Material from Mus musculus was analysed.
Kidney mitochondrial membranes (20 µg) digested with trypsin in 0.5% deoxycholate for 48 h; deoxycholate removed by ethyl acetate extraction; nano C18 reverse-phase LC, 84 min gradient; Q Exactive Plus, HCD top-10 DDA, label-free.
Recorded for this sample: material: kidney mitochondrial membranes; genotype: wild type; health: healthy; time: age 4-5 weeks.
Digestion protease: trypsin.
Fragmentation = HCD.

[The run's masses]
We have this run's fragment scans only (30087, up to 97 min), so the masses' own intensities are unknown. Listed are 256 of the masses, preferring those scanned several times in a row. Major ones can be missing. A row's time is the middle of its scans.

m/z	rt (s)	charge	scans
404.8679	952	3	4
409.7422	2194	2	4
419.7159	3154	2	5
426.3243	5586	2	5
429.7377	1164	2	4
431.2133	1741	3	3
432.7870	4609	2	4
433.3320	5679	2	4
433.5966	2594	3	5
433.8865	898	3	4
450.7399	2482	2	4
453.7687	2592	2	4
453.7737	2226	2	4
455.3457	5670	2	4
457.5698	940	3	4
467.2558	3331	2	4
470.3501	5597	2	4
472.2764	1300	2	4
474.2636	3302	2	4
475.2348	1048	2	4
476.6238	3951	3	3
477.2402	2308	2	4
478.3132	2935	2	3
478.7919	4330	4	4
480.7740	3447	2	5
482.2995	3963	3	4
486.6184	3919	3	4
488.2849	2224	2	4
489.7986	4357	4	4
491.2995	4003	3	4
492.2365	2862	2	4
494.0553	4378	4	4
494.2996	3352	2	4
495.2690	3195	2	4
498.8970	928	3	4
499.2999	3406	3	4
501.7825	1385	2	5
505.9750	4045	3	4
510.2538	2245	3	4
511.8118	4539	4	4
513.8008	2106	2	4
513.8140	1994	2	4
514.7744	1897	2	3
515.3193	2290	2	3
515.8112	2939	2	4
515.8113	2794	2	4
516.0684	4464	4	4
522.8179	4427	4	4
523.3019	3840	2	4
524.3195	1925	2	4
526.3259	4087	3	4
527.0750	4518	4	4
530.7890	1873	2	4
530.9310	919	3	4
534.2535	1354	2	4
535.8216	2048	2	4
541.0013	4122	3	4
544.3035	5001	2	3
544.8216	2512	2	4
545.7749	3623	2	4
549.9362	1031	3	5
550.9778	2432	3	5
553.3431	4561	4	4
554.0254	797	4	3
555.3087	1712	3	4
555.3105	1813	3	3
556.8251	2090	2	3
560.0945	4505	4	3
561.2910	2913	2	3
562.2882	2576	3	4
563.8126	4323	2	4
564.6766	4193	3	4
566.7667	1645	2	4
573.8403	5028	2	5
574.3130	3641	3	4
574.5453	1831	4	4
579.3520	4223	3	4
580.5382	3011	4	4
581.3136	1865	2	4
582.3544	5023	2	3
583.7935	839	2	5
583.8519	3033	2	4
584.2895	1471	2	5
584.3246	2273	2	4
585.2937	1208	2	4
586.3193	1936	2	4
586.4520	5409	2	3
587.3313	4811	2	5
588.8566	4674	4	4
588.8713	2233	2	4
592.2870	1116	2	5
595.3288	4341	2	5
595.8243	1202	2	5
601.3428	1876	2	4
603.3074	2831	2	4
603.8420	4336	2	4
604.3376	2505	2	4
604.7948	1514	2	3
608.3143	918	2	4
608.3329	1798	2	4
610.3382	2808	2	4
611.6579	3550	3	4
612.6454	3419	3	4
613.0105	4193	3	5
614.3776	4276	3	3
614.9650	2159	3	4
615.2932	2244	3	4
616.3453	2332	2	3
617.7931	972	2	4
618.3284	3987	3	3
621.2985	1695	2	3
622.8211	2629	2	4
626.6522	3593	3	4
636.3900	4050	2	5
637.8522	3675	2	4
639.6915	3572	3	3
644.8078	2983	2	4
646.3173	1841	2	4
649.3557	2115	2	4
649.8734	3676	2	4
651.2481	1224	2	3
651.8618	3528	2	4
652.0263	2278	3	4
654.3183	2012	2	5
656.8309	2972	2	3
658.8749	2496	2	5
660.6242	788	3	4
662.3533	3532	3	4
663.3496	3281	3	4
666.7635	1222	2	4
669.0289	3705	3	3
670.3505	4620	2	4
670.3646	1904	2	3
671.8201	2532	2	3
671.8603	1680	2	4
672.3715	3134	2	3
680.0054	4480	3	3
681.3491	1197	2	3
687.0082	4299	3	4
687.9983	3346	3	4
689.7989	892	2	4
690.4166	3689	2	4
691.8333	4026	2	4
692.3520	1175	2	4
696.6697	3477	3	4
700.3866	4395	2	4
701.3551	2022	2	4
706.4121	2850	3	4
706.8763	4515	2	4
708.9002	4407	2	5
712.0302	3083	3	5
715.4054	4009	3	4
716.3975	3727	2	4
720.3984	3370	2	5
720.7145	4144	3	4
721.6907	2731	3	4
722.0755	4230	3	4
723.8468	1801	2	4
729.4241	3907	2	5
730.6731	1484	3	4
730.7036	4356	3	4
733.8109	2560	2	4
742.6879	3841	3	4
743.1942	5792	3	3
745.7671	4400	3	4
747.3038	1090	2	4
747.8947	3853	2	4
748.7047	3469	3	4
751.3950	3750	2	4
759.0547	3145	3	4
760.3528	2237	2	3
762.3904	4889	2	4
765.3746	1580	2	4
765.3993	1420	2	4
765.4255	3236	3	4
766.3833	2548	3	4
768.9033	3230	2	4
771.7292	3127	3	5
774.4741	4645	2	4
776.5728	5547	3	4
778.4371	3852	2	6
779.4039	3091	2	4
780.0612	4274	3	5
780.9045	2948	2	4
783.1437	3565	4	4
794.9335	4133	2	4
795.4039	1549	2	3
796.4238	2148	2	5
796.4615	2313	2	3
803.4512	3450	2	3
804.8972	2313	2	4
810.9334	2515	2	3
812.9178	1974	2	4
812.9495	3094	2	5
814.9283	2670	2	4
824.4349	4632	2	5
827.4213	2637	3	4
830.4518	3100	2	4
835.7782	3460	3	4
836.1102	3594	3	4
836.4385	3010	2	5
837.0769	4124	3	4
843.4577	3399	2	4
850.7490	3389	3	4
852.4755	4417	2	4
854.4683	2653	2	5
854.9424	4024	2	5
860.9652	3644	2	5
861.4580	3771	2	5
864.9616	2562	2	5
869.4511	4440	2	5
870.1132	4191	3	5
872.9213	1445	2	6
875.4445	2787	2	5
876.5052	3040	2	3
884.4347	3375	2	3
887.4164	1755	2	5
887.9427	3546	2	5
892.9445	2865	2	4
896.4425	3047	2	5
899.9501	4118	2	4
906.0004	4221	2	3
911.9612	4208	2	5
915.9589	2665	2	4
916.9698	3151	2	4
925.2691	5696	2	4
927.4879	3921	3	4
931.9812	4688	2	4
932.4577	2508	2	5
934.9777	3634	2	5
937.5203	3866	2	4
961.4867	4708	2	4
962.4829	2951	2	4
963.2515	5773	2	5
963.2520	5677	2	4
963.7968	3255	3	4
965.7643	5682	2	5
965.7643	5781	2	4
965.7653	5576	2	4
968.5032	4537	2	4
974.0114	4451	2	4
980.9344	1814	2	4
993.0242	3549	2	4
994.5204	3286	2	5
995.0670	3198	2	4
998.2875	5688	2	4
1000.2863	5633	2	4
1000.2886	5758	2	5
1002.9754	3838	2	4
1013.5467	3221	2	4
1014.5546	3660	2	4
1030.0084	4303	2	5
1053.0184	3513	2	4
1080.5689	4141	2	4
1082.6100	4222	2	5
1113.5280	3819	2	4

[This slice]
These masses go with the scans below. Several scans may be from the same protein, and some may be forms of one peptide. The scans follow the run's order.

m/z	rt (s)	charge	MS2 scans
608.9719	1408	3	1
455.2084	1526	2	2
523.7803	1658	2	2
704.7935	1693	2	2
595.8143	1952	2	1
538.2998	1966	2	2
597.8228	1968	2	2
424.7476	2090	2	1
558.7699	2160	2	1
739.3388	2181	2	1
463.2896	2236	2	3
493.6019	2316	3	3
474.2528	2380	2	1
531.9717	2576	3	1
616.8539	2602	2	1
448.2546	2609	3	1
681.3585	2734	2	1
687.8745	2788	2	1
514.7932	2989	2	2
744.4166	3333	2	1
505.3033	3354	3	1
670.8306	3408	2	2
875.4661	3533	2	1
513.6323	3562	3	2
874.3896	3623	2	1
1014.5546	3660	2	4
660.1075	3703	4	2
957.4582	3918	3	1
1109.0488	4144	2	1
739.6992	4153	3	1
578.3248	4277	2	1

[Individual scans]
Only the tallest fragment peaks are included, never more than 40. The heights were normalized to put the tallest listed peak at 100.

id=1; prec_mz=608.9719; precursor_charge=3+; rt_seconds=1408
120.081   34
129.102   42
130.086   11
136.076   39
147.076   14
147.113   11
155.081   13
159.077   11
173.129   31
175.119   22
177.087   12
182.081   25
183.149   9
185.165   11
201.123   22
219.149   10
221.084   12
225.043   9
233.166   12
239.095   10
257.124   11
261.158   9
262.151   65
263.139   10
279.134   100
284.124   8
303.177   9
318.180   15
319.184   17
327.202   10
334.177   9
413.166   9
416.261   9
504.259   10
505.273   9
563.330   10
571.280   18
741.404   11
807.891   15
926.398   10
Peak assignments: [(175.119, "y1 +R"), (262.151, "y2 +S"), (505.273, "y4 +KD"), (741.404, "y6 +HV"), (807.891, "y14(2+)"), (571.280, "y15(3+) +P"), (183.149, "a2")]
Peptide matches:
#1 IPGEETDTIQHVKDSR (highly likely)

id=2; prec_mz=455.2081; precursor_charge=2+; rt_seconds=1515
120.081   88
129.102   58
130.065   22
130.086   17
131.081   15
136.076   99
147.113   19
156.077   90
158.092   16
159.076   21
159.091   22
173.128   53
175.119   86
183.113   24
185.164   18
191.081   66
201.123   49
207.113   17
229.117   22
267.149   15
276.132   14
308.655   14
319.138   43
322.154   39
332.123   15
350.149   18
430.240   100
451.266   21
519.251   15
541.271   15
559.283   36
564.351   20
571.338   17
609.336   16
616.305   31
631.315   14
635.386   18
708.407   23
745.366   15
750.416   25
Peak assignments: -
Peptide matches: unassigned

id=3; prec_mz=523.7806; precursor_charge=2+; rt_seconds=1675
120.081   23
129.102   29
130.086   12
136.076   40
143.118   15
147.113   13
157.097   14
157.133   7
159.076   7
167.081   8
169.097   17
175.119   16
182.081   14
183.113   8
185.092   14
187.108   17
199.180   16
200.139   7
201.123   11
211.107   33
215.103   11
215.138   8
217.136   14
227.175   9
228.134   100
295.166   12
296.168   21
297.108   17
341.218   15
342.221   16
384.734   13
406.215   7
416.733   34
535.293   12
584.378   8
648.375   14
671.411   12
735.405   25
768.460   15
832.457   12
Peak assignments: [(147.113, "y1 +K"), (535.293, "y5"), (648.375, "y6 +L"), (735.405, "y7 +S"), (832.457, "y8 +P"), (416.733, "y8(2+)"), (215.103, "b2 +VD"), (129.102, "y1-18"), (130.086, "y1-17"), (200.139, "y2-18"), (201.123, "y2-17"), (584.378, "y6-64"), (671.411, "y7-64"), (768.460, "y8-64"), (384.734, "y8-64(2+)"), (187.108, "a2")]
Peptide matches:
#1 VDPSLGM(ox)IAK (almost certain)

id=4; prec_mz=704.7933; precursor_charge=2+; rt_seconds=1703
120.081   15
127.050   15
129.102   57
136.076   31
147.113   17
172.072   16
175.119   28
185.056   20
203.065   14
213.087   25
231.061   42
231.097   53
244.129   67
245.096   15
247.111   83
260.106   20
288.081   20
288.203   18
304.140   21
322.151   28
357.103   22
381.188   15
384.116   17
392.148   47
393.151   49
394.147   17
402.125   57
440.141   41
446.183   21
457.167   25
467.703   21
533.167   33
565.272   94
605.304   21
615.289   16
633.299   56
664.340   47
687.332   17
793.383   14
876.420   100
Peak assignments: [(244.129, "y2 +PQ"), (381.188, "y3 +H"), (565.272, "y5 +PS"), (664.340, "y6 +V"), (876.420, "y8 +PD"), (231.061, "b2 +DD"), (288.081, "b3 +G"), (402.125, "b4 +N"), (533.167, "b5 +M"), (384.116, "b4-18"), (203.065, "a2"), (304.140, "PSH-18 internal"), (322.151, "PSH internal"), (633.299, "PDVPSH internal")]
Peptide matches:
#1 DDGNMPDVPSHPQ (almost certain)

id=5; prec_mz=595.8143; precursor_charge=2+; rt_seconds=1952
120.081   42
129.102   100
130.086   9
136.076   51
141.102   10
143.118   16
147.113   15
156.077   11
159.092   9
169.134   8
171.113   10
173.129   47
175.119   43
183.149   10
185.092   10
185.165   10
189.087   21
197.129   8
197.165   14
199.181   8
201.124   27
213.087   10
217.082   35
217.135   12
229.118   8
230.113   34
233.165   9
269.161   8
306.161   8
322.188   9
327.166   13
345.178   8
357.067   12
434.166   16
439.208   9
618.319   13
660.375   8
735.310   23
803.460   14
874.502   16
Peak assignments: [(434.166, "y3 +HYD"), (735.310, "y6 +PGF"), (120.081, "imm(F)"), (136.076, "imm(Y)")]
Peptide matches:
#1 KLLTPGFHYD (about even)

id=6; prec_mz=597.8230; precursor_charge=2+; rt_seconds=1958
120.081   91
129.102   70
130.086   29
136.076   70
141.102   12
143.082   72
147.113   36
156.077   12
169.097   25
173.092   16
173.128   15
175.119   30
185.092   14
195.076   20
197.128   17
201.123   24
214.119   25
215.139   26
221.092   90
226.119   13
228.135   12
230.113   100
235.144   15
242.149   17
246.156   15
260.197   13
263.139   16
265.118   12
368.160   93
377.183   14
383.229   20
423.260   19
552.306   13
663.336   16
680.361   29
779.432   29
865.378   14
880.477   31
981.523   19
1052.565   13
Peak assignments: [(147.113, "y1 +K"), (260.197, "y2 +L"), (423.260, "y3 +Y"), (552.306, "y4 +E"), (680.361, "y5 +Q"), (779.432, "y6 +V"), (880.477, "y7 +T"), (981.523, "y8 +T"), (1052.565, "y9 +A"), (143.082, "b2 +AA"), (214.119, "b3 +A"), (129.102, "y1-18"), (130.086, "y1-17"), (663.336, "y5-17"), (136.076, "imm(Y)")]
Peptide matches:
#1 AAATTVQEYLK (almost certain)

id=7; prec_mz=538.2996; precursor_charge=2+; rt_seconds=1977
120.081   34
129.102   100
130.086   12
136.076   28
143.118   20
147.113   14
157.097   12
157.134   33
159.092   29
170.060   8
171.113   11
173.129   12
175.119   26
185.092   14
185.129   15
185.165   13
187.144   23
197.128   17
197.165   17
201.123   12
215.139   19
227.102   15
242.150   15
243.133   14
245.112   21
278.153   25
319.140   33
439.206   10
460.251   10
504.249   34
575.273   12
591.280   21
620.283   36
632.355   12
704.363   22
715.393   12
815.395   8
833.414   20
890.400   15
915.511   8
Peak assignments: [(319.140, "y2 +HY"), (620.283, "y5 +PGF"), (120.081, "imm(F)"), (136.076, "imm(Y)")]
Peptide matches:
#1 KLLTPGFHY (about even)

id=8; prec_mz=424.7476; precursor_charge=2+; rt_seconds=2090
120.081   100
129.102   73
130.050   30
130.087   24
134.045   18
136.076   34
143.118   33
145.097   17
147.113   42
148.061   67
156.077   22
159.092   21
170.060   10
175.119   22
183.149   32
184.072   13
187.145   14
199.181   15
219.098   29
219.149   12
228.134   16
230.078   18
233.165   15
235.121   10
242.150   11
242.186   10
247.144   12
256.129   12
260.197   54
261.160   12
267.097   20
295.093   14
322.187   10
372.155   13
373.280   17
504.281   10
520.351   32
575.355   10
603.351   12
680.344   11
Peak assignments: [(147.113, "y1 +K"), (260.197, "y2 +L"), (373.280, "y3 +I"), (520.351, "y4 +F"), (230.078, "b2 +ND"), (129.102, "y1-18"), (130.087, "y1-17"), (242.186, "y2-18"), (120.081, "imm(F)")]
Peptide matches:
#1 NDVFILK (almost certain)

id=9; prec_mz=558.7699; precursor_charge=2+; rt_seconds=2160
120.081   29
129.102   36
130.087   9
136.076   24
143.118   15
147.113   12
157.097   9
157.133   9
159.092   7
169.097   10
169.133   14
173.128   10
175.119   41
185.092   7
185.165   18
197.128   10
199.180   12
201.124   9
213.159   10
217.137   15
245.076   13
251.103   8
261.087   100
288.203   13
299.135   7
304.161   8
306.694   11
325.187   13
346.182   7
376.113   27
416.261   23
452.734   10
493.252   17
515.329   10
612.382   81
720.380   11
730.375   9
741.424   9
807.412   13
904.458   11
Peak assignments: [(175.119, "y1 +R"), (288.203, "y2 +I"), (416.261, "y3 +Q"), (515.329, "y4 +V"), (612.382, "y5 +P"), (306.694, "y5(2+)"), (741.424, "y6 +E"), (261.087, "b2 +YN(-nh3)"), (376.113, "b3 +D"), (169.133, "PV-28 internal"), (197.128, "PV internal"), (245.076, "DE internal"), (325.187, "PVQ internal"), (136.076, "imm(Y)")]
Peptide matches:
#1 YN(-nh3)DEPVQIR (more likely than not)

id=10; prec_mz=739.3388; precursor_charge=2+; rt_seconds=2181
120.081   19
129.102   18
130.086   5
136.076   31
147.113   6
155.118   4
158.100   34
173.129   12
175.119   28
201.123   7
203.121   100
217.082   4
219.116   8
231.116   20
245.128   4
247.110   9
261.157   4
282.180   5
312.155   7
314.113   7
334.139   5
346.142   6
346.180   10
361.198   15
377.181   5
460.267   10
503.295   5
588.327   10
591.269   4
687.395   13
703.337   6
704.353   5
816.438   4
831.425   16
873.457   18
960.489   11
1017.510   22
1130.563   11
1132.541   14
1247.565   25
Peak assignments: [(175.119, "y1 +R"), (361.198, "y2 +W"), (460.267, "y3 +V"), (588.327, "y4 +Q"), (687.395, "y5 +V"), (816.438, "y6 +E"), (873.457, "y7 +G"), (960.489, "y8 +S"), (1017.510, "y9 +G"), (1132.541, "y10 +D"), (1247.565, "y11 +D"), (231.116, "b2 +MV"), (346.142, "b3 +D"), (203.121, "a2")]
Peptide matches:
#1 MVDDGSGEVQVWR (almost certain)

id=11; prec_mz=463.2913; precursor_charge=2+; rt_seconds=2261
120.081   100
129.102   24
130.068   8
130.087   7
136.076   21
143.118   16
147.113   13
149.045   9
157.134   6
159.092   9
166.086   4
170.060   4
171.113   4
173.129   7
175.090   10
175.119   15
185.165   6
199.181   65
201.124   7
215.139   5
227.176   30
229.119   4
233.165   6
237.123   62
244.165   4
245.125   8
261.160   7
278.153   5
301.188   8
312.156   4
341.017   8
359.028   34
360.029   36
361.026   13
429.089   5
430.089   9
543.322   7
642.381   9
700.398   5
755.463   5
Peak assignments: [(147.113, "y1 +K"), (244.165, "y2 +P"), (301.188, "y3 +G"), (642.381, "y6 +VLE"), (755.463, "y7 +L"), (171.113, "b2 +GL"), (129.102, "y1-18"), (130.087, "y1-17"), (143.118, "a2")]
Peptide matches:
#1 GLLVLEGPK (highly likely)

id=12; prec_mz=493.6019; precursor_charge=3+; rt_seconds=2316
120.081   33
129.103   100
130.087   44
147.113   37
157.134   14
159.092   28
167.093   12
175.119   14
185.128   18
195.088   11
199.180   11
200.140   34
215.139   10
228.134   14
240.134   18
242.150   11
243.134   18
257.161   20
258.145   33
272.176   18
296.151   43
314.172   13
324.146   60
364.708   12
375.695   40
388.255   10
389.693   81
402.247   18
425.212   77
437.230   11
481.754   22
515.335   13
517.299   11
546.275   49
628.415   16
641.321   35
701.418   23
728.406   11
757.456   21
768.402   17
Peak assignments: [(147.113, "y1 +K"), (388.255, "y3 +IQ"), (517.299, "y4 +E"), (701.418, "y6 +AL"), (324.146, "b2 +HW"), (437.230, "b3 +L"), (641.321, "b5 +FG"), (389.693, "b6(2+) +H"), (425.212, "b7(2+) +A"), (481.754, "b8(2+) +L"), (546.275, "b9(2+) +E"), (129.103, "y1-18"), (130.087, "y1-17"), (257.161, "y2-18"), (258.145, "y2-17"), (296.151, "a2"), (157.134, "AL-28 internal"), (167.093, "GH-28 internal"), (185.128, "AL internal"), (195.088, "GH internal"), (215.139, "LE-28 internal"), (242.150, "IQ internal"), (243.134, "LE internal"), (314.172, "ALE internal"), (120.081, "imm(F)"), (159.092, "imm(W)")]
Peptide matches:
#1 HWLFGHALEIQK (almost certain)

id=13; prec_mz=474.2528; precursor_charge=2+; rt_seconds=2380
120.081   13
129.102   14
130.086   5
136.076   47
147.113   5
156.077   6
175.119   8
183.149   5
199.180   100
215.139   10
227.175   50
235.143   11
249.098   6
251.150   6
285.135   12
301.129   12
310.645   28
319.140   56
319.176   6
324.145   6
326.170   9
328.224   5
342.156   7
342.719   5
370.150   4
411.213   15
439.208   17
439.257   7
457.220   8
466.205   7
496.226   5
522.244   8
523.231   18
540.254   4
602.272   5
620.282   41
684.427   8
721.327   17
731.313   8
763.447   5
Peak assignments: [(319.140, "y2 +HY"), (466.205, "y3 +F"), (523.231, "y4 +G"), (620.282, "y5 +P"), (310.645, "y5(2+)"), (721.327, "y6 +T"), (227.175, "b2 +LL"), (328.224, "b3 +T"), (301.129, "y2-18"), (199.180, "a2"), (215.139, "LT internal"), (285.135, "FH internal"), (342.156, "GFH internal"), (439.208, "PGFH internal"), (120.081, "imm(F)"), (136.076, "imm(Y)")]
Peptide matches:
#1 LLTPGFHY (almost certain)

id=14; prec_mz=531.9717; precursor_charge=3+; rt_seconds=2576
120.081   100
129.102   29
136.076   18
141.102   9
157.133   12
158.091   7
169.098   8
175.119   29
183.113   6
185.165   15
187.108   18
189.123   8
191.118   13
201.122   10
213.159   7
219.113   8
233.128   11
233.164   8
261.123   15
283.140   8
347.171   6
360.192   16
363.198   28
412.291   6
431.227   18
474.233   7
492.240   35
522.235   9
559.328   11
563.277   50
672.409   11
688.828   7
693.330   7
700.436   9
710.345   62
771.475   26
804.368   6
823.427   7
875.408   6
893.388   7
Peak assignments: [(175.119, "y1 +R"), (363.198, "y3 +ST"), (492.240, "y4 +E"), (563.277, "y5 +A"), (710.345, "y6 +F"), (823.427, "y7 +I"), (213.159, "b2 +VL"), (700.436, "b6"), (771.475, "b7 +A"), (158.091, "y1-17"), (474.233, "y4-18"), (185.165, "a2"), (191.118, "FA-28 internal"), (219.113, "FA internal"), (233.128, "PY-28 internal"), (261.123, "PY internal"), (360.192, "PYV internal"), (431.227, "PYVA internal"), (120.081, "imm(F)"), (136.076, "imm(Y)")]
Peptide matches:
#1 VLKPYVAIFAESTR (almost certain)

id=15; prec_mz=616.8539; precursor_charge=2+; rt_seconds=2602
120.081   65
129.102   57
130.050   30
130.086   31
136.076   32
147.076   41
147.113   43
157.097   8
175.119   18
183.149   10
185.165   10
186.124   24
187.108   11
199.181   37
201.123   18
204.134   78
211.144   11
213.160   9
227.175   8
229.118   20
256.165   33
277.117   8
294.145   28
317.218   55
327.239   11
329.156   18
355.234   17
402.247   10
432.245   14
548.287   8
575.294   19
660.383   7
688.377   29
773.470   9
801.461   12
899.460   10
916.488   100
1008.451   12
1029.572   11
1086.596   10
Peak assignments: [(147.113, "y1 +K"), (204.134, "y2 +G"), (317.218, "y3 +L"), (432.245, "y4 +D"), (329.156, "b3 +RGD"), (575.294, "b5 +VF"), (688.377, "b6 +L"), (801.461, "b7 +L"), (916.488, "b8 +D"), (1029.572, "b9 +L"), (1086.596, "b10 +G"), (129.102, "y1-18"), (130.086, "y1-17"), (186.124, "y2-18"), (187.108, "y2-17"), (899.460, "b8-17"), (660.383, "a6"), (773.470, "a7"), (199.181, "LL-28 internal"), (201.123, "LD-28 internal"), (227.175, "LL internal"), (229.118, "LD internal"), (120.081, "imm(F)")]
Peptide matches:
#1 RGDVFLLDLGK (almost certain)

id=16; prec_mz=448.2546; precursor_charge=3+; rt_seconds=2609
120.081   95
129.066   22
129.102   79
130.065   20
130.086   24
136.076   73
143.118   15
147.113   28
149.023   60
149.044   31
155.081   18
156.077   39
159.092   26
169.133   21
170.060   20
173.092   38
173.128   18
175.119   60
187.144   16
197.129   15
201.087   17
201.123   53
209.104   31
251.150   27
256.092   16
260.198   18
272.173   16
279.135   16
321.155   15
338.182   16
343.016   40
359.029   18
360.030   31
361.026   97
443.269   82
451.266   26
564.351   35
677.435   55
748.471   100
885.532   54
Peak assignments: [(175.119, "y1 +R"), (338.182, "y2 +Y"), (451.266, "y3 +L"), (564.351, "y4 +L"), (677.435, "y5 +I"), (748.471, "y6 +A"), (885.532, "y7 +H"), (443.269, "y7(2+)"), (129.066, "b2 +AG"), (321.155, "y2-17"), (136.076, "imm(Y)")]
Peptide matches:
#1 AGN(deam)TIHAILLYR (highly likely)

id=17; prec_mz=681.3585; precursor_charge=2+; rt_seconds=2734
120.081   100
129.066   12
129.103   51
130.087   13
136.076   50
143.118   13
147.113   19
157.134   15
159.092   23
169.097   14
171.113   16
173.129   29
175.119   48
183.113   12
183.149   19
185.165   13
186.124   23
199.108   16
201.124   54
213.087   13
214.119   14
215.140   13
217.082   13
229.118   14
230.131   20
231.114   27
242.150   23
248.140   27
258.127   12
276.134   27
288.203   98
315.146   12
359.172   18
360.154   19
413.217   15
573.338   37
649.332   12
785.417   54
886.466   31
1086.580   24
Peak assignments: [(175.119, "y1 +R"), (288.203, "y2 +L"), (573.338, "y5 +GID"), (785.417, "y7 +PD"), (886.466, "y8 +T"), (1086.580, "y10 +TV"), (276.134, "b2 +QF"), (258.127, "b2-18"), (359.172, "b3-18"), (360.154, "b3-17"), (248.140, "a2"), (143.118, "GI-28 internal"), (171.113, "GI internal"), (173.129, "TV-28 internal"), (183.113, "TV-18 internal"), (199.108, "TP internal"), (201.124, "TV internal"), (213.087, "PD internal"), (229.118, "ID internal"), (120.081, "imm(F)")]
Peptide matches:
#1 QFTVTPDGIDLR (almost certain)

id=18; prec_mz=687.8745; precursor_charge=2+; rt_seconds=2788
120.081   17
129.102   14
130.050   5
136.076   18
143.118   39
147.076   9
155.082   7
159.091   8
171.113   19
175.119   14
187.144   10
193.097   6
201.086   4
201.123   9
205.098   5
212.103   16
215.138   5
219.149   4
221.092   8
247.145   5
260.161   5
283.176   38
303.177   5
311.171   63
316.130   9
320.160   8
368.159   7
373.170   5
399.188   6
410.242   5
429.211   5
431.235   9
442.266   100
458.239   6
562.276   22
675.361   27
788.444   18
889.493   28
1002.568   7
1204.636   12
Peak assignments: [(175.119, "y1 +R"), (303.177, "y2 +Q"), (431.235, "y3 +Q"), (562.276, "y4 +M"), (675.361, "y5 +L"), (788.444, "y6 +L"), (889.493, "y7 +T"), (1002.568, "y8 +L"), (1204.636, "y10 +SD"), (171.113, "b2 +AV"), (373.170, "b4 +SD"), (143.118, "a2")]
Peptide matches:
#1 AVSDLTLLMQQR (almost certain)

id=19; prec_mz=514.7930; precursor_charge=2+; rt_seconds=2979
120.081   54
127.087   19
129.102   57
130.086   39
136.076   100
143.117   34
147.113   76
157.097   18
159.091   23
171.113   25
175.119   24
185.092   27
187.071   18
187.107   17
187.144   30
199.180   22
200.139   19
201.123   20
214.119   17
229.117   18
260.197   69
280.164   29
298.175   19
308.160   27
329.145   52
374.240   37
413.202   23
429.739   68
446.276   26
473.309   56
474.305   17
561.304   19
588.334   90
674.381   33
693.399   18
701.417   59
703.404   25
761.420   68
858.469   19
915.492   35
Peak assignments: [(147.113, "y1 +K"), (260.197, "y2 +L"), (446.276, "y3 +W"), (561.304, "y4 +D"), (674.381, "y5 +L"), (761.420, "y6 +S"), (858.469, "y7 +P"), (429.739, "y7(2+)"), (915.492, "y8 +G"), (171.113, "b2 +LG"), (129.102, "y1-18"), (130.086, "y1-17"), (143.117, "a2"), (280.164, "PSL-18 internal"), (298.175, "PSL internal"), (413.202, "PSLD internal"), (159.091, "imm(W)")]
Peptide matches:
#1 LGPSLDWLK (almost certain)

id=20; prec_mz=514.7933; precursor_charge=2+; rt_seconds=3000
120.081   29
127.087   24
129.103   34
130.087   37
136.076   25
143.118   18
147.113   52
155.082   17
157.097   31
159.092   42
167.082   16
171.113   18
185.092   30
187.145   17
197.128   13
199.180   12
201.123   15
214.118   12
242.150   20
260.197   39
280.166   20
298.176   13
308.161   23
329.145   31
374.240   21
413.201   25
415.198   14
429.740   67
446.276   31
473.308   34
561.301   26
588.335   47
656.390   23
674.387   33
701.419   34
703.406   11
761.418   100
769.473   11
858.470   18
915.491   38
The same precursor as scan 19 and at about the same time. Shared peaks include scan 19's y2, y3, y4, y5, y6, y7, y7(2+) and y8.
Peak assignments: [(147.113, "y1 +K"), (260.197, "y2 +L"), (446.276, "y3 +W"), (561.301, "y4 +D"), (674.387, "y5 +L"), (761.418, "y6 +S"), (858.470, "y7 +P"), (429.740, "y7(2+)"), (915.491, "y8 +G"), (171.113, "b2 +LG"), (129.103, "y1-18"), (130.087, "y1-17"), (143.118, "a2"), (127.087, "GP-28 internal"), (155.082, "GP internal"), (157.097, "PS-28 internal"), (167.082, "PS-18 internal"), (185.092, "PS internal"), (201.123, "SL internal"), (280.166, "PSL-18 internal"), (298.176, "PSL internal"), (413.201, "PSLD internal"), (415.198, "LDW internal"), (159.092, "imm(W)")]
Peptide matches:
#1 LGPSLDWLK (almost certain)

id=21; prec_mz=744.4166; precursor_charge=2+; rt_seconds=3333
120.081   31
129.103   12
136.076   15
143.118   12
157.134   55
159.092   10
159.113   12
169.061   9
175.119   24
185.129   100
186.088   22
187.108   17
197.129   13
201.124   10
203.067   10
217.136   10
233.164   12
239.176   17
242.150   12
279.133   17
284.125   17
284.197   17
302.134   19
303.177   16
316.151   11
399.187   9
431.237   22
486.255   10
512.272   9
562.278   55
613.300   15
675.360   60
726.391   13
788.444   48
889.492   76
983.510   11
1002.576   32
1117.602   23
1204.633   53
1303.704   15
Relative to scan 18, the neutral mass is about 113.08 Da heavier. Recurring here: that scan's y2, y3, y4, y5, y6, y7, y8 and y10. Shifted by that mass: scan 18's b2 to 284.197 (b3 here), b4 to 486.255 (b5 here).
Peak assignments: [(175.119, "y1 +R"), (303.177, "y2 +Q"), (431.237, "y3 +Q"), (562.278, "y4 +M"), (675.360, "y5 +L"), (788.444, "y6 +L"), (889.492, "y7 +T"), (1002.576, "y8 +L"), (1117.602, "y9 +D"), (1204.633, "y10 +S"), (1303.704, "y11 +V"), (185.129, "b2 +LA"), (284.197, "b3 +V"), (486.255, "b5 +SD"), (157.134, "a2"), (159.113, "VS-28 internal"), (187.108, "VS internal"), (203.067, "SD internal"), (284.125, "VSD-18 internal"), (302.134, "VSD internal"), (316.151, "SDL internal")]
Peptide matches:
#1 LAVSDLTLLMQQR (almost certain)

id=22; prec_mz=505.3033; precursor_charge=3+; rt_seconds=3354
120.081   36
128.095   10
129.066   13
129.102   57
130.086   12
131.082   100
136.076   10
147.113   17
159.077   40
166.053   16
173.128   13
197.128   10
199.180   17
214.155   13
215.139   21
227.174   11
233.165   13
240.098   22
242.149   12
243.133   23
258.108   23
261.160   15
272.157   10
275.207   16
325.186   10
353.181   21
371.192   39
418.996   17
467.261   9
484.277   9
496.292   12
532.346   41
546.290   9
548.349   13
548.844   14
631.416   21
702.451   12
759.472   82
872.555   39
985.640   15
Peak assignments: [(147.113, "y1 +K"), (275.207, "y2 +K"), (532.346, "y5 +GSL"), (631.416, "y6 +V"), (702.451, "y7 +A"), (759.472, "y8 +G"), (872.555, "y9 +L"), (985.640, "y10 +L"), (159.077, "b2 +SA"), (272.157, "b3 +L"), (129.102, "y1-18"), (130.086, "y1-17"), (548.349, "y11-18(2+)"), (548.844, "y11-17(2+)"), (131.082, "a2"), (129.066, "GA internal"), (199.180, "LL-28 internal"), (214.155, "QL-28 internal"), (215.139, "LE-28 internal"), (227.174, "LL internal"), (240.098, "EQ-18 internal"), (242.149, "QL internal"), (243.133, "LE internal"), (258.108, "EQ internal"), (353.181, "LEQ-18 internal"), (371.192, "LEQ internal"), (484.277, "LEQL internal")]
Peptide matches:
#1 SALEQLLGAVGSLKK (almost certain)

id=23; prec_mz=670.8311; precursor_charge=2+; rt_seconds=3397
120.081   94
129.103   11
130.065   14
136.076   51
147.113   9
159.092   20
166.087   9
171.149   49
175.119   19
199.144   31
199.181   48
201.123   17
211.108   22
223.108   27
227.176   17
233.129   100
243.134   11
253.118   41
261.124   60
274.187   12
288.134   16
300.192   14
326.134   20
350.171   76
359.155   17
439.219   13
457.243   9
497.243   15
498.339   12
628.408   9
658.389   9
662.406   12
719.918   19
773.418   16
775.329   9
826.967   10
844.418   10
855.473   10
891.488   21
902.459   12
Peak assignments: [(253.118, "y2 +YA"), (350.171, "y3 +P"), (497.243, "y4 +F"), (199.144, "b2 +VV"), (300.192, "b3 +T"), (844.418, "b7"), (171.149, "a2"), (201.123, "VT internal"), (233.129, "PY-28 internal"), (261.124, "PY internal"), (288.134, "TW internal"), (359.155, "TEQ internal"), (120.081, "imm(F)"), (136.076, "imm(Y)"), (159.092, "imm(W)")]
Peptide matches:
#1 VVTWTEQFPYA (almost certain)

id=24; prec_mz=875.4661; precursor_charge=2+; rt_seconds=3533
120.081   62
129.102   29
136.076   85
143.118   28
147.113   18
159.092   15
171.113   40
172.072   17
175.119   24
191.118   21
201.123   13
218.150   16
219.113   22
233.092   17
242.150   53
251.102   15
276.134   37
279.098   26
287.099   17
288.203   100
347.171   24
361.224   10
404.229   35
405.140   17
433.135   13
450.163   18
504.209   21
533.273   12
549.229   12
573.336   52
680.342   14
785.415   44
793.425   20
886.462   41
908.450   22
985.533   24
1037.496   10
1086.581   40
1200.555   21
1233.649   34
Against scan 17, the neutral mass is about 388.22 Da heavier. Recurring here: scan 17's y1, y2, y5, y7, y8 and y10.
Peak assignments: [(175.119, "y1 +R"), (288.203, "y2 +L"), (573.336, "y5 +GID"), (785.415, "y7 +PD"), (886.462, "y8 +T"), (985.533, "y9 +V"), (1086.581, "y10 +T"), (1233.649, "y11 +F"), (171.113, "b2 +AV"), (242.150, "b3 +A"), (143.118, "a2"), (191.118, "AF-28 internal"), (201.123, "TV internal"), (219.113, "AF internal"), (276.134, "FQ internal"), (347.171, "AFQ internal"), (120.081, "imm(F)")]
Peptide matches:
#1 AVAFQFTVTPDGIDLR (almost certain)

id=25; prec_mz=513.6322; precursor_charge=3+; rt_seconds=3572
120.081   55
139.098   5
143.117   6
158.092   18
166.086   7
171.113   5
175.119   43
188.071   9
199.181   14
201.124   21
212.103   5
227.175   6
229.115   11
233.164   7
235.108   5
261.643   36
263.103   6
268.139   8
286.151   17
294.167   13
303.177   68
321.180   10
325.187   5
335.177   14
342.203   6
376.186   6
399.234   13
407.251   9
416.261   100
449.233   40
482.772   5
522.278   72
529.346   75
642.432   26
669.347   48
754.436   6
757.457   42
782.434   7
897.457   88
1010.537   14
Peak assignments: [(175.119, "y1 +R"), (303.177, "y3 +GA"), (416.261, "y4 +L"), (529.346, "y5 +L"), (642.432, "y6 +I"), (757.457, "y7 +D"), (294.167, "b2 +RH"), (407.251, "b3 +L"), (522.278, "b4 +D"), (261.643, "b4(2+)"), (669.347, "b5 +F"), (335.177, "b5(2+)"), (782.434, "b6 +L"), (897.457, "b7 +D"), (449.233, "b7(2+)"), (1010.537, "b8 +I"), (158.092, "y1-17"), (286.151, "y3-17"), (399.234, "y4-17"), (754.436, "a6"), (143.117, "LG-28 internal"), (171.113, "LG internal"), (199.181, "IL-28 internal"), (227.175, "IL internal"), (235.108, "DF-28 internal"), (263.103, "DF internal"), (342.203, "LDI internal"), (376.186, "LDF internal"), (120.081, "imm(F)")]
Peptide matches:
#1 RHLDFLDILLGAR (almost certain)

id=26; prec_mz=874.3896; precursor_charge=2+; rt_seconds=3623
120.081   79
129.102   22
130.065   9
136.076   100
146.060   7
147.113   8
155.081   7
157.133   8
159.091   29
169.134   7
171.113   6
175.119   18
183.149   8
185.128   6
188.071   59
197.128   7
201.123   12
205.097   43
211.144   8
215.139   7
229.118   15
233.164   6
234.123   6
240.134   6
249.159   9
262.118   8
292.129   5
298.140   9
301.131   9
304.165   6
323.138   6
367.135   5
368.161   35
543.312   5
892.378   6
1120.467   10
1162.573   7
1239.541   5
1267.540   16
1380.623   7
Peak assignments: [(205.097, "y1 +W"), (368.161, "y2 +Y"), (229.118, "b2 +ID"), (1120.467, "b9"), (1267.540, "b10 +F"), (1380.623, "b11 +I"), (298.140, "b3-18"), (201.123, "a2"), (1239.541, "a10"), (292.129, "QY internal"), (301.131, "YH internal"), (367.135, "HND internal"), (120.081, "imm(F)"), (136.076, "imm(Y)"), (159.091, "imm(W)")]
Peptide matches:
#1 IDSFQYHNDFIYW (highly likely)

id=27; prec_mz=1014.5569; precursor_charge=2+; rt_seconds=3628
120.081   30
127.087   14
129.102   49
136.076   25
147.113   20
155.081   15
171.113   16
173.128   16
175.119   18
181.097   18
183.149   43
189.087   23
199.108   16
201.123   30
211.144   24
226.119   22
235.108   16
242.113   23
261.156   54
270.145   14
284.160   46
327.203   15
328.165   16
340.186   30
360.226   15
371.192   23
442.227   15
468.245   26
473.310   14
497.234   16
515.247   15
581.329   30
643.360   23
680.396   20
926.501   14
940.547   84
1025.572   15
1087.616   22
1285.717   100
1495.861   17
Peak assignments: [(147.113, "y1 +K"), (261.156, "y2 +N"), (360.226, "y3 +V"), (473.310, "y4 +L"), (940.547, "y8"), (1087.616, "y9 +F"), (1285.717, "y11 +PT"), (643.360, "y11(2+)"), (1495.861, "y13 +PL"), (189.087, "b2 +TS"), (129.102, "y1-18"), (284.160, "b3-18"), (371.192, "b4-18"), (515.247, "b6-18"), (127.087, "GP-28 internal"), (155.081, "GP internal"), (171.113, "PT-28 internal"), (173.128, "SL-28 internal"), (181.097, "PT-18 internal"), (183.149, "PL-28 internal"), (199.108, "PT internal"), (201.123, "SL internal"), (211.144, "PL internal"), (242.113, "SGP internal"), (327.203, "LVN internal"), (340.186, "PLE internal"), (468.245, "PLEQ internal"), (581.329, "PLEQL internal"), (680.396, "PLEQLV internal"), (120.081, "imm(F)")]
Peptide matches:
#1 TSLSSGPLPTFPLEQLVNK (almost certain)

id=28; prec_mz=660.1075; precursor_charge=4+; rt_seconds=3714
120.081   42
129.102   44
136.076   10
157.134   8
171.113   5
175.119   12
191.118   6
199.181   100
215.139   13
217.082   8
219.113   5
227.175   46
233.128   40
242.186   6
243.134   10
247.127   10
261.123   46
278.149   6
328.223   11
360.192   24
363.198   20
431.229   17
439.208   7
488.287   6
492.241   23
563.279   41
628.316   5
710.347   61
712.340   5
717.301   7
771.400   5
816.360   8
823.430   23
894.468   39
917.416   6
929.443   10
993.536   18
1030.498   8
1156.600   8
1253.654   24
Against scan 14, this peptide measures about 1043.51 Da heavier. Shared peaks include that scan's y1, y3, y4, y5, y6 and y7.
Peak assignments: [(175.119, "y1 +R"), (363.198, "y3 +ST"), (492.241, "y4 +E"), (563.279, "y5 +A"), (710.347, "y6 +F"), (823.430, "y7 +I"), (894.468, "y8 +A"), (993.536, "y9 +V"), (1156.600, "y10 +Y"), (1253.654, "y11 +P"), (227.175, "b2 +LL"), (328.223, "b3 +T"), (199.181, "a2"), (171.113, "VA internal"), (191.118, "FA-28 internal"), (215.139, "LT internal"), (217.082, "ES internal"), (219.113, "FA internal"), (233.128, "PY-28 internal"), (242.186, "LK internal"), (261.123, "PY internal"), (360.192, "PYV internal"), (431.229, "PYVA internal"), (439.208, "PGFH internal"), (488.287, "KPYV internal"), (717.301, "PGFHYD internal"), (120.081, "imm(F)"), (136.076, "imm(Y)")]
Peptide matches:
#1 LLTPGFHYDVLKPYVAIFAESTR (almost certain)

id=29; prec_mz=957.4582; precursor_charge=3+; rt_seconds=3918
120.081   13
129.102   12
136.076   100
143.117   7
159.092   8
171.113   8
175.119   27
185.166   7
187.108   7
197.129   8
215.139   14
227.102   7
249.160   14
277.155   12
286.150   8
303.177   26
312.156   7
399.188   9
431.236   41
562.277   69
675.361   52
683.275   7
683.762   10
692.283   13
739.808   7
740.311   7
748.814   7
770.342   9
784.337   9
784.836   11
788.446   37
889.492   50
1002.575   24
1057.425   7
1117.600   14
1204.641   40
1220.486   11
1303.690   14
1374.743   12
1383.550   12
Relative to scan 21, the neutral mass is about 1382.53 Da heavier. Recurring here: that scan's y4, y5, y6, y7, y8, y9, y10 and y11.
Peak assignments: [(175.119, "y1 +R"), (303.177, "y2 +Q"), (431.236, "y3 +Q"), (562.277, "y4 +M"), (675.361, "y5 +L"), (788.446, "y6 +L"), (889.492, "y7 +T"), (1002.575, "y8 +L"), (1117.600, "y9 +D"), (1204.641, "y10 +S"), (1303.690, "y11 +V"), (1374.743, "y12 +A"), (1057.425, "b11"), (1220.486, "b12 +Y"), (1383.550, "b13 +Y"), (692.283, "b13(2+)"), (748.814, "b14(2+) +L"), (784.337, "b15(2+) +A"), (286.150, "y2-17"), (683.275, "b13-18(2+)"), (683.762, "b13-17(2+)"), (739.808, "b14-18(2+)"), (740.311, "b14-17(2+)"), (143.117, "GL-28 internal"), (171.113, "GL internal"), (187.108, "VS internal"), (197.129, "LT-18 internal"), (215.139, "LT internal"), (249.160, "YL-28 internal"), (277.155, "YL internal"), (136.076, "imm(Y)"), (784.836, "b15(2+) iso1")]
Peptide matches:
#1 GDSGLSHSDNSYYLAVSDLTLLMQQR (almost certain)

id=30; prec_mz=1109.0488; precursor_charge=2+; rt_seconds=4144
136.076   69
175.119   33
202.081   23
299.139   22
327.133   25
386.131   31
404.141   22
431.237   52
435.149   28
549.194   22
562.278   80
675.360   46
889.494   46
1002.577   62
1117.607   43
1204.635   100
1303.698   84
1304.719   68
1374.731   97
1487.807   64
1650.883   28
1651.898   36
Relative to scan 29, the neutral mass is about 653.27 Da lighter. Recurring here: that scan's y4, y5, y7, y8, y9, y10, y11 and y12.
Peak assignments: [(175.119, "y1 +R"), (431.237, "y3 +QQ"), (562.278, "y4 +M"), (675.360, "y5 +L"), (889.494, "y7 +TL"), (1002.577, "y8 +L"), (1117.607, "y9 +D"), (1204.635, "y10 +S"), (1303.698, "y11 +V"), (1374.731, "y12 +A"), (1487.807, "y13 +L"), (1650.883, "y14 +Y"), (404.141, "b4"), (386.131, "b4-18"), (549.194, "b5-18"), (202.081, "NS internal"), (299.139, "YY-28 internal"), (327.133, "YY internal"), (136.076, "imm(Y)"), (1651.898, "y14 iso1")]
Peptide matches:
#1 SDNSYYLAVSDLTLLMQQR (almost certain)

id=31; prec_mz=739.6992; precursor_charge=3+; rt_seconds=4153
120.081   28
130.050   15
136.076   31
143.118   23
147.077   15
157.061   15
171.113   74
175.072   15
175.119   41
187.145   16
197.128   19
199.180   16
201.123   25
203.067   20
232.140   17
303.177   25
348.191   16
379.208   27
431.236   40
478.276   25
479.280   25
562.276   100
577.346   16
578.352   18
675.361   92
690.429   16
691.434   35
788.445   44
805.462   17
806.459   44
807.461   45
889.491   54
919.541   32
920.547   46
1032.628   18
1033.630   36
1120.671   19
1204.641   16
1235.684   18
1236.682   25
The same neutral mass as scan 30, in a different charge state and at about the same time. Shared peaks include that scan's y1, y3, y4, y5, y7 and y10.
Peak assignments: [(175.119, "y1 +R"), (303.177, "y2 +Q"), (431.236, "y3 +Q"), (562.276, "y4 +M"), (675.361, "y5 +L"), (788.445, "y6 +L"), (889.491, "y7 +T"), (1204.641, "y10 +SDL"), (203.067, "b2 +SD"), (175.072, "a2"), (348.191, "YLA internal"), (136.076, "imm(Y)")]
Peptide matches:
#1 SDNSYYLAVSDLTLLMQQR (almost certain)

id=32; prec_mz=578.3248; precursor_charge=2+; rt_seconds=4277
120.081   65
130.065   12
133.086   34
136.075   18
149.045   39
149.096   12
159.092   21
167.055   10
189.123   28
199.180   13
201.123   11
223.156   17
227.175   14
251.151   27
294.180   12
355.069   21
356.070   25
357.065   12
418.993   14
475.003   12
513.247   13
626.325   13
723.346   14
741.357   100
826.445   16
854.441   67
Peak assignments: [(189.123, "y2 +LG"), (251.151, "b2 +HL"), (513.247, "b4 +DF"), (626.325, "b5 +L"), (741.357, "b6 +D"), (854.441, "b7 +I"), (723.346, "b6-18"), (223.156, "a2"), (826.445, "a7"), (199.180, "IL-28 internal"), (227.175, "IL internal"), (120.081, "imm(F)")]
Peptide matches:
#1 HLDFLDILLG (almost certain)

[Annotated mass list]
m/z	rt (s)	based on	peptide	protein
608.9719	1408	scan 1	IPGEETDTIQHVKDSR	Cpt1a
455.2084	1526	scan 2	unassigned	-
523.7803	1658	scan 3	VDPSLGM(ox)IAK	Cpt1a
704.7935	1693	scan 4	DDGNMPDVPSHPQ	Ndufa3
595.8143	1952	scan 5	KLLTPGFHYD (only a guess)	Cyp4b1, if the peptide is right
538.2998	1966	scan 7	KLLTPGFHY (uncertain)	Cyp4b1, if the peptide is right
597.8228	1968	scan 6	AAATTVQEYLK	Vil1
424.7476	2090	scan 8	NDVFILK	Vil1
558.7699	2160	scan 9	YN(-nh3)DEPVQIR (uncertain)	Vil1, if the peptide is right
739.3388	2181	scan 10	MVDDGSGEVQVWR	Vil1
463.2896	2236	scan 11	GLLVLEGPK	Cyp4b1
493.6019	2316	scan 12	HWLFGHALEIQK	Cyp4b1
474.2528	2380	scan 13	LLTPGFHY	Cyp4b1
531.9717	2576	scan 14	VLKPYVAIFAESTR	Cyp4b1
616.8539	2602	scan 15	RGDVFLLDLGK	Vil1
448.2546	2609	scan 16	AGN(deam)TIHAILLYR	Cpt1a
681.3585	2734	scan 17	QFTVTPDGIDLR	Cpt1a
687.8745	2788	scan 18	AVSDLTLLMQQR	Cyp4b1
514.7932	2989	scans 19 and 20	LGPSLDWLK	Ndufa3
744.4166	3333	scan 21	LAVSDLTLLMQQR	Cyp4b1
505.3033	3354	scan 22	SALEQLLGAVGSLKK	Tmem176b
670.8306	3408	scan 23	VVTWTEQFPYA	Cyp4b1
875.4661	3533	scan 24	AVAFQFTVTPDGIDLR	Cpt1a
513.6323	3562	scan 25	RHLDFLDILLGAR	Cyp4b1
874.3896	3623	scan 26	IDSFQYHNDFIYW	Cyp4b1
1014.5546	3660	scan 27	TSLSSGPLPTFPLEQLVNK	Vil1
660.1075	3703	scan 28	LLTPGFHYDVLKPYVAIFAESTR	Cyp4b1
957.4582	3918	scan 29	GDSGLSHSDNSYYLAVSDLTLLMQQR	Cyp4b1
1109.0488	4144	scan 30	SDNSYYLAVSDLTLLMQQR	Cyp4b1
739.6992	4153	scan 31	SDNSYYLAVSDLTLLMQQR	Cyp4b1
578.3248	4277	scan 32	HLDFLDILLG	Cyp4b1

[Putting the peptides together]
- Scans 1, 3, 16, 17 and 24: 5 peptides of Carnitine O-palmitoyltransferase 1, liver isoform (Cpt1a, P97742). These scans cover residues 7-22, 77-86, 272-283 and 317-332 of its 773 residues.
- Scans 4, 19 and 20: 2 peptides of NADH dehydrogenase [ubiquinone] 1 alpha subcomplex subunit 3 (Ndufa3, Q9CQ91). These scans cover residues 59-71 and 74-82 of its 84 residues.
- Scans 6, 8, 10, 15 and 27: 5 peptides of Villin-1 (Vil1, Q62468). These scans cover residues 162-172, 392-404, 543-549, 673-683 and 757-775 of its 827 residues. Scan 9 may belong here too.
- Scans 11, 12, 13, 14, 18, 21, 23, 25, 26, 28, 29, 30, 31 and 32: 13 peptides of Cytochrome P450 4B1 (Cyp4b1, Q64462). These scans cover residues 52-63, 70-80, 125-133, 140-162, 200-238 and 281-293 of its 511 residues. Scans 5 and 7 may belong here too.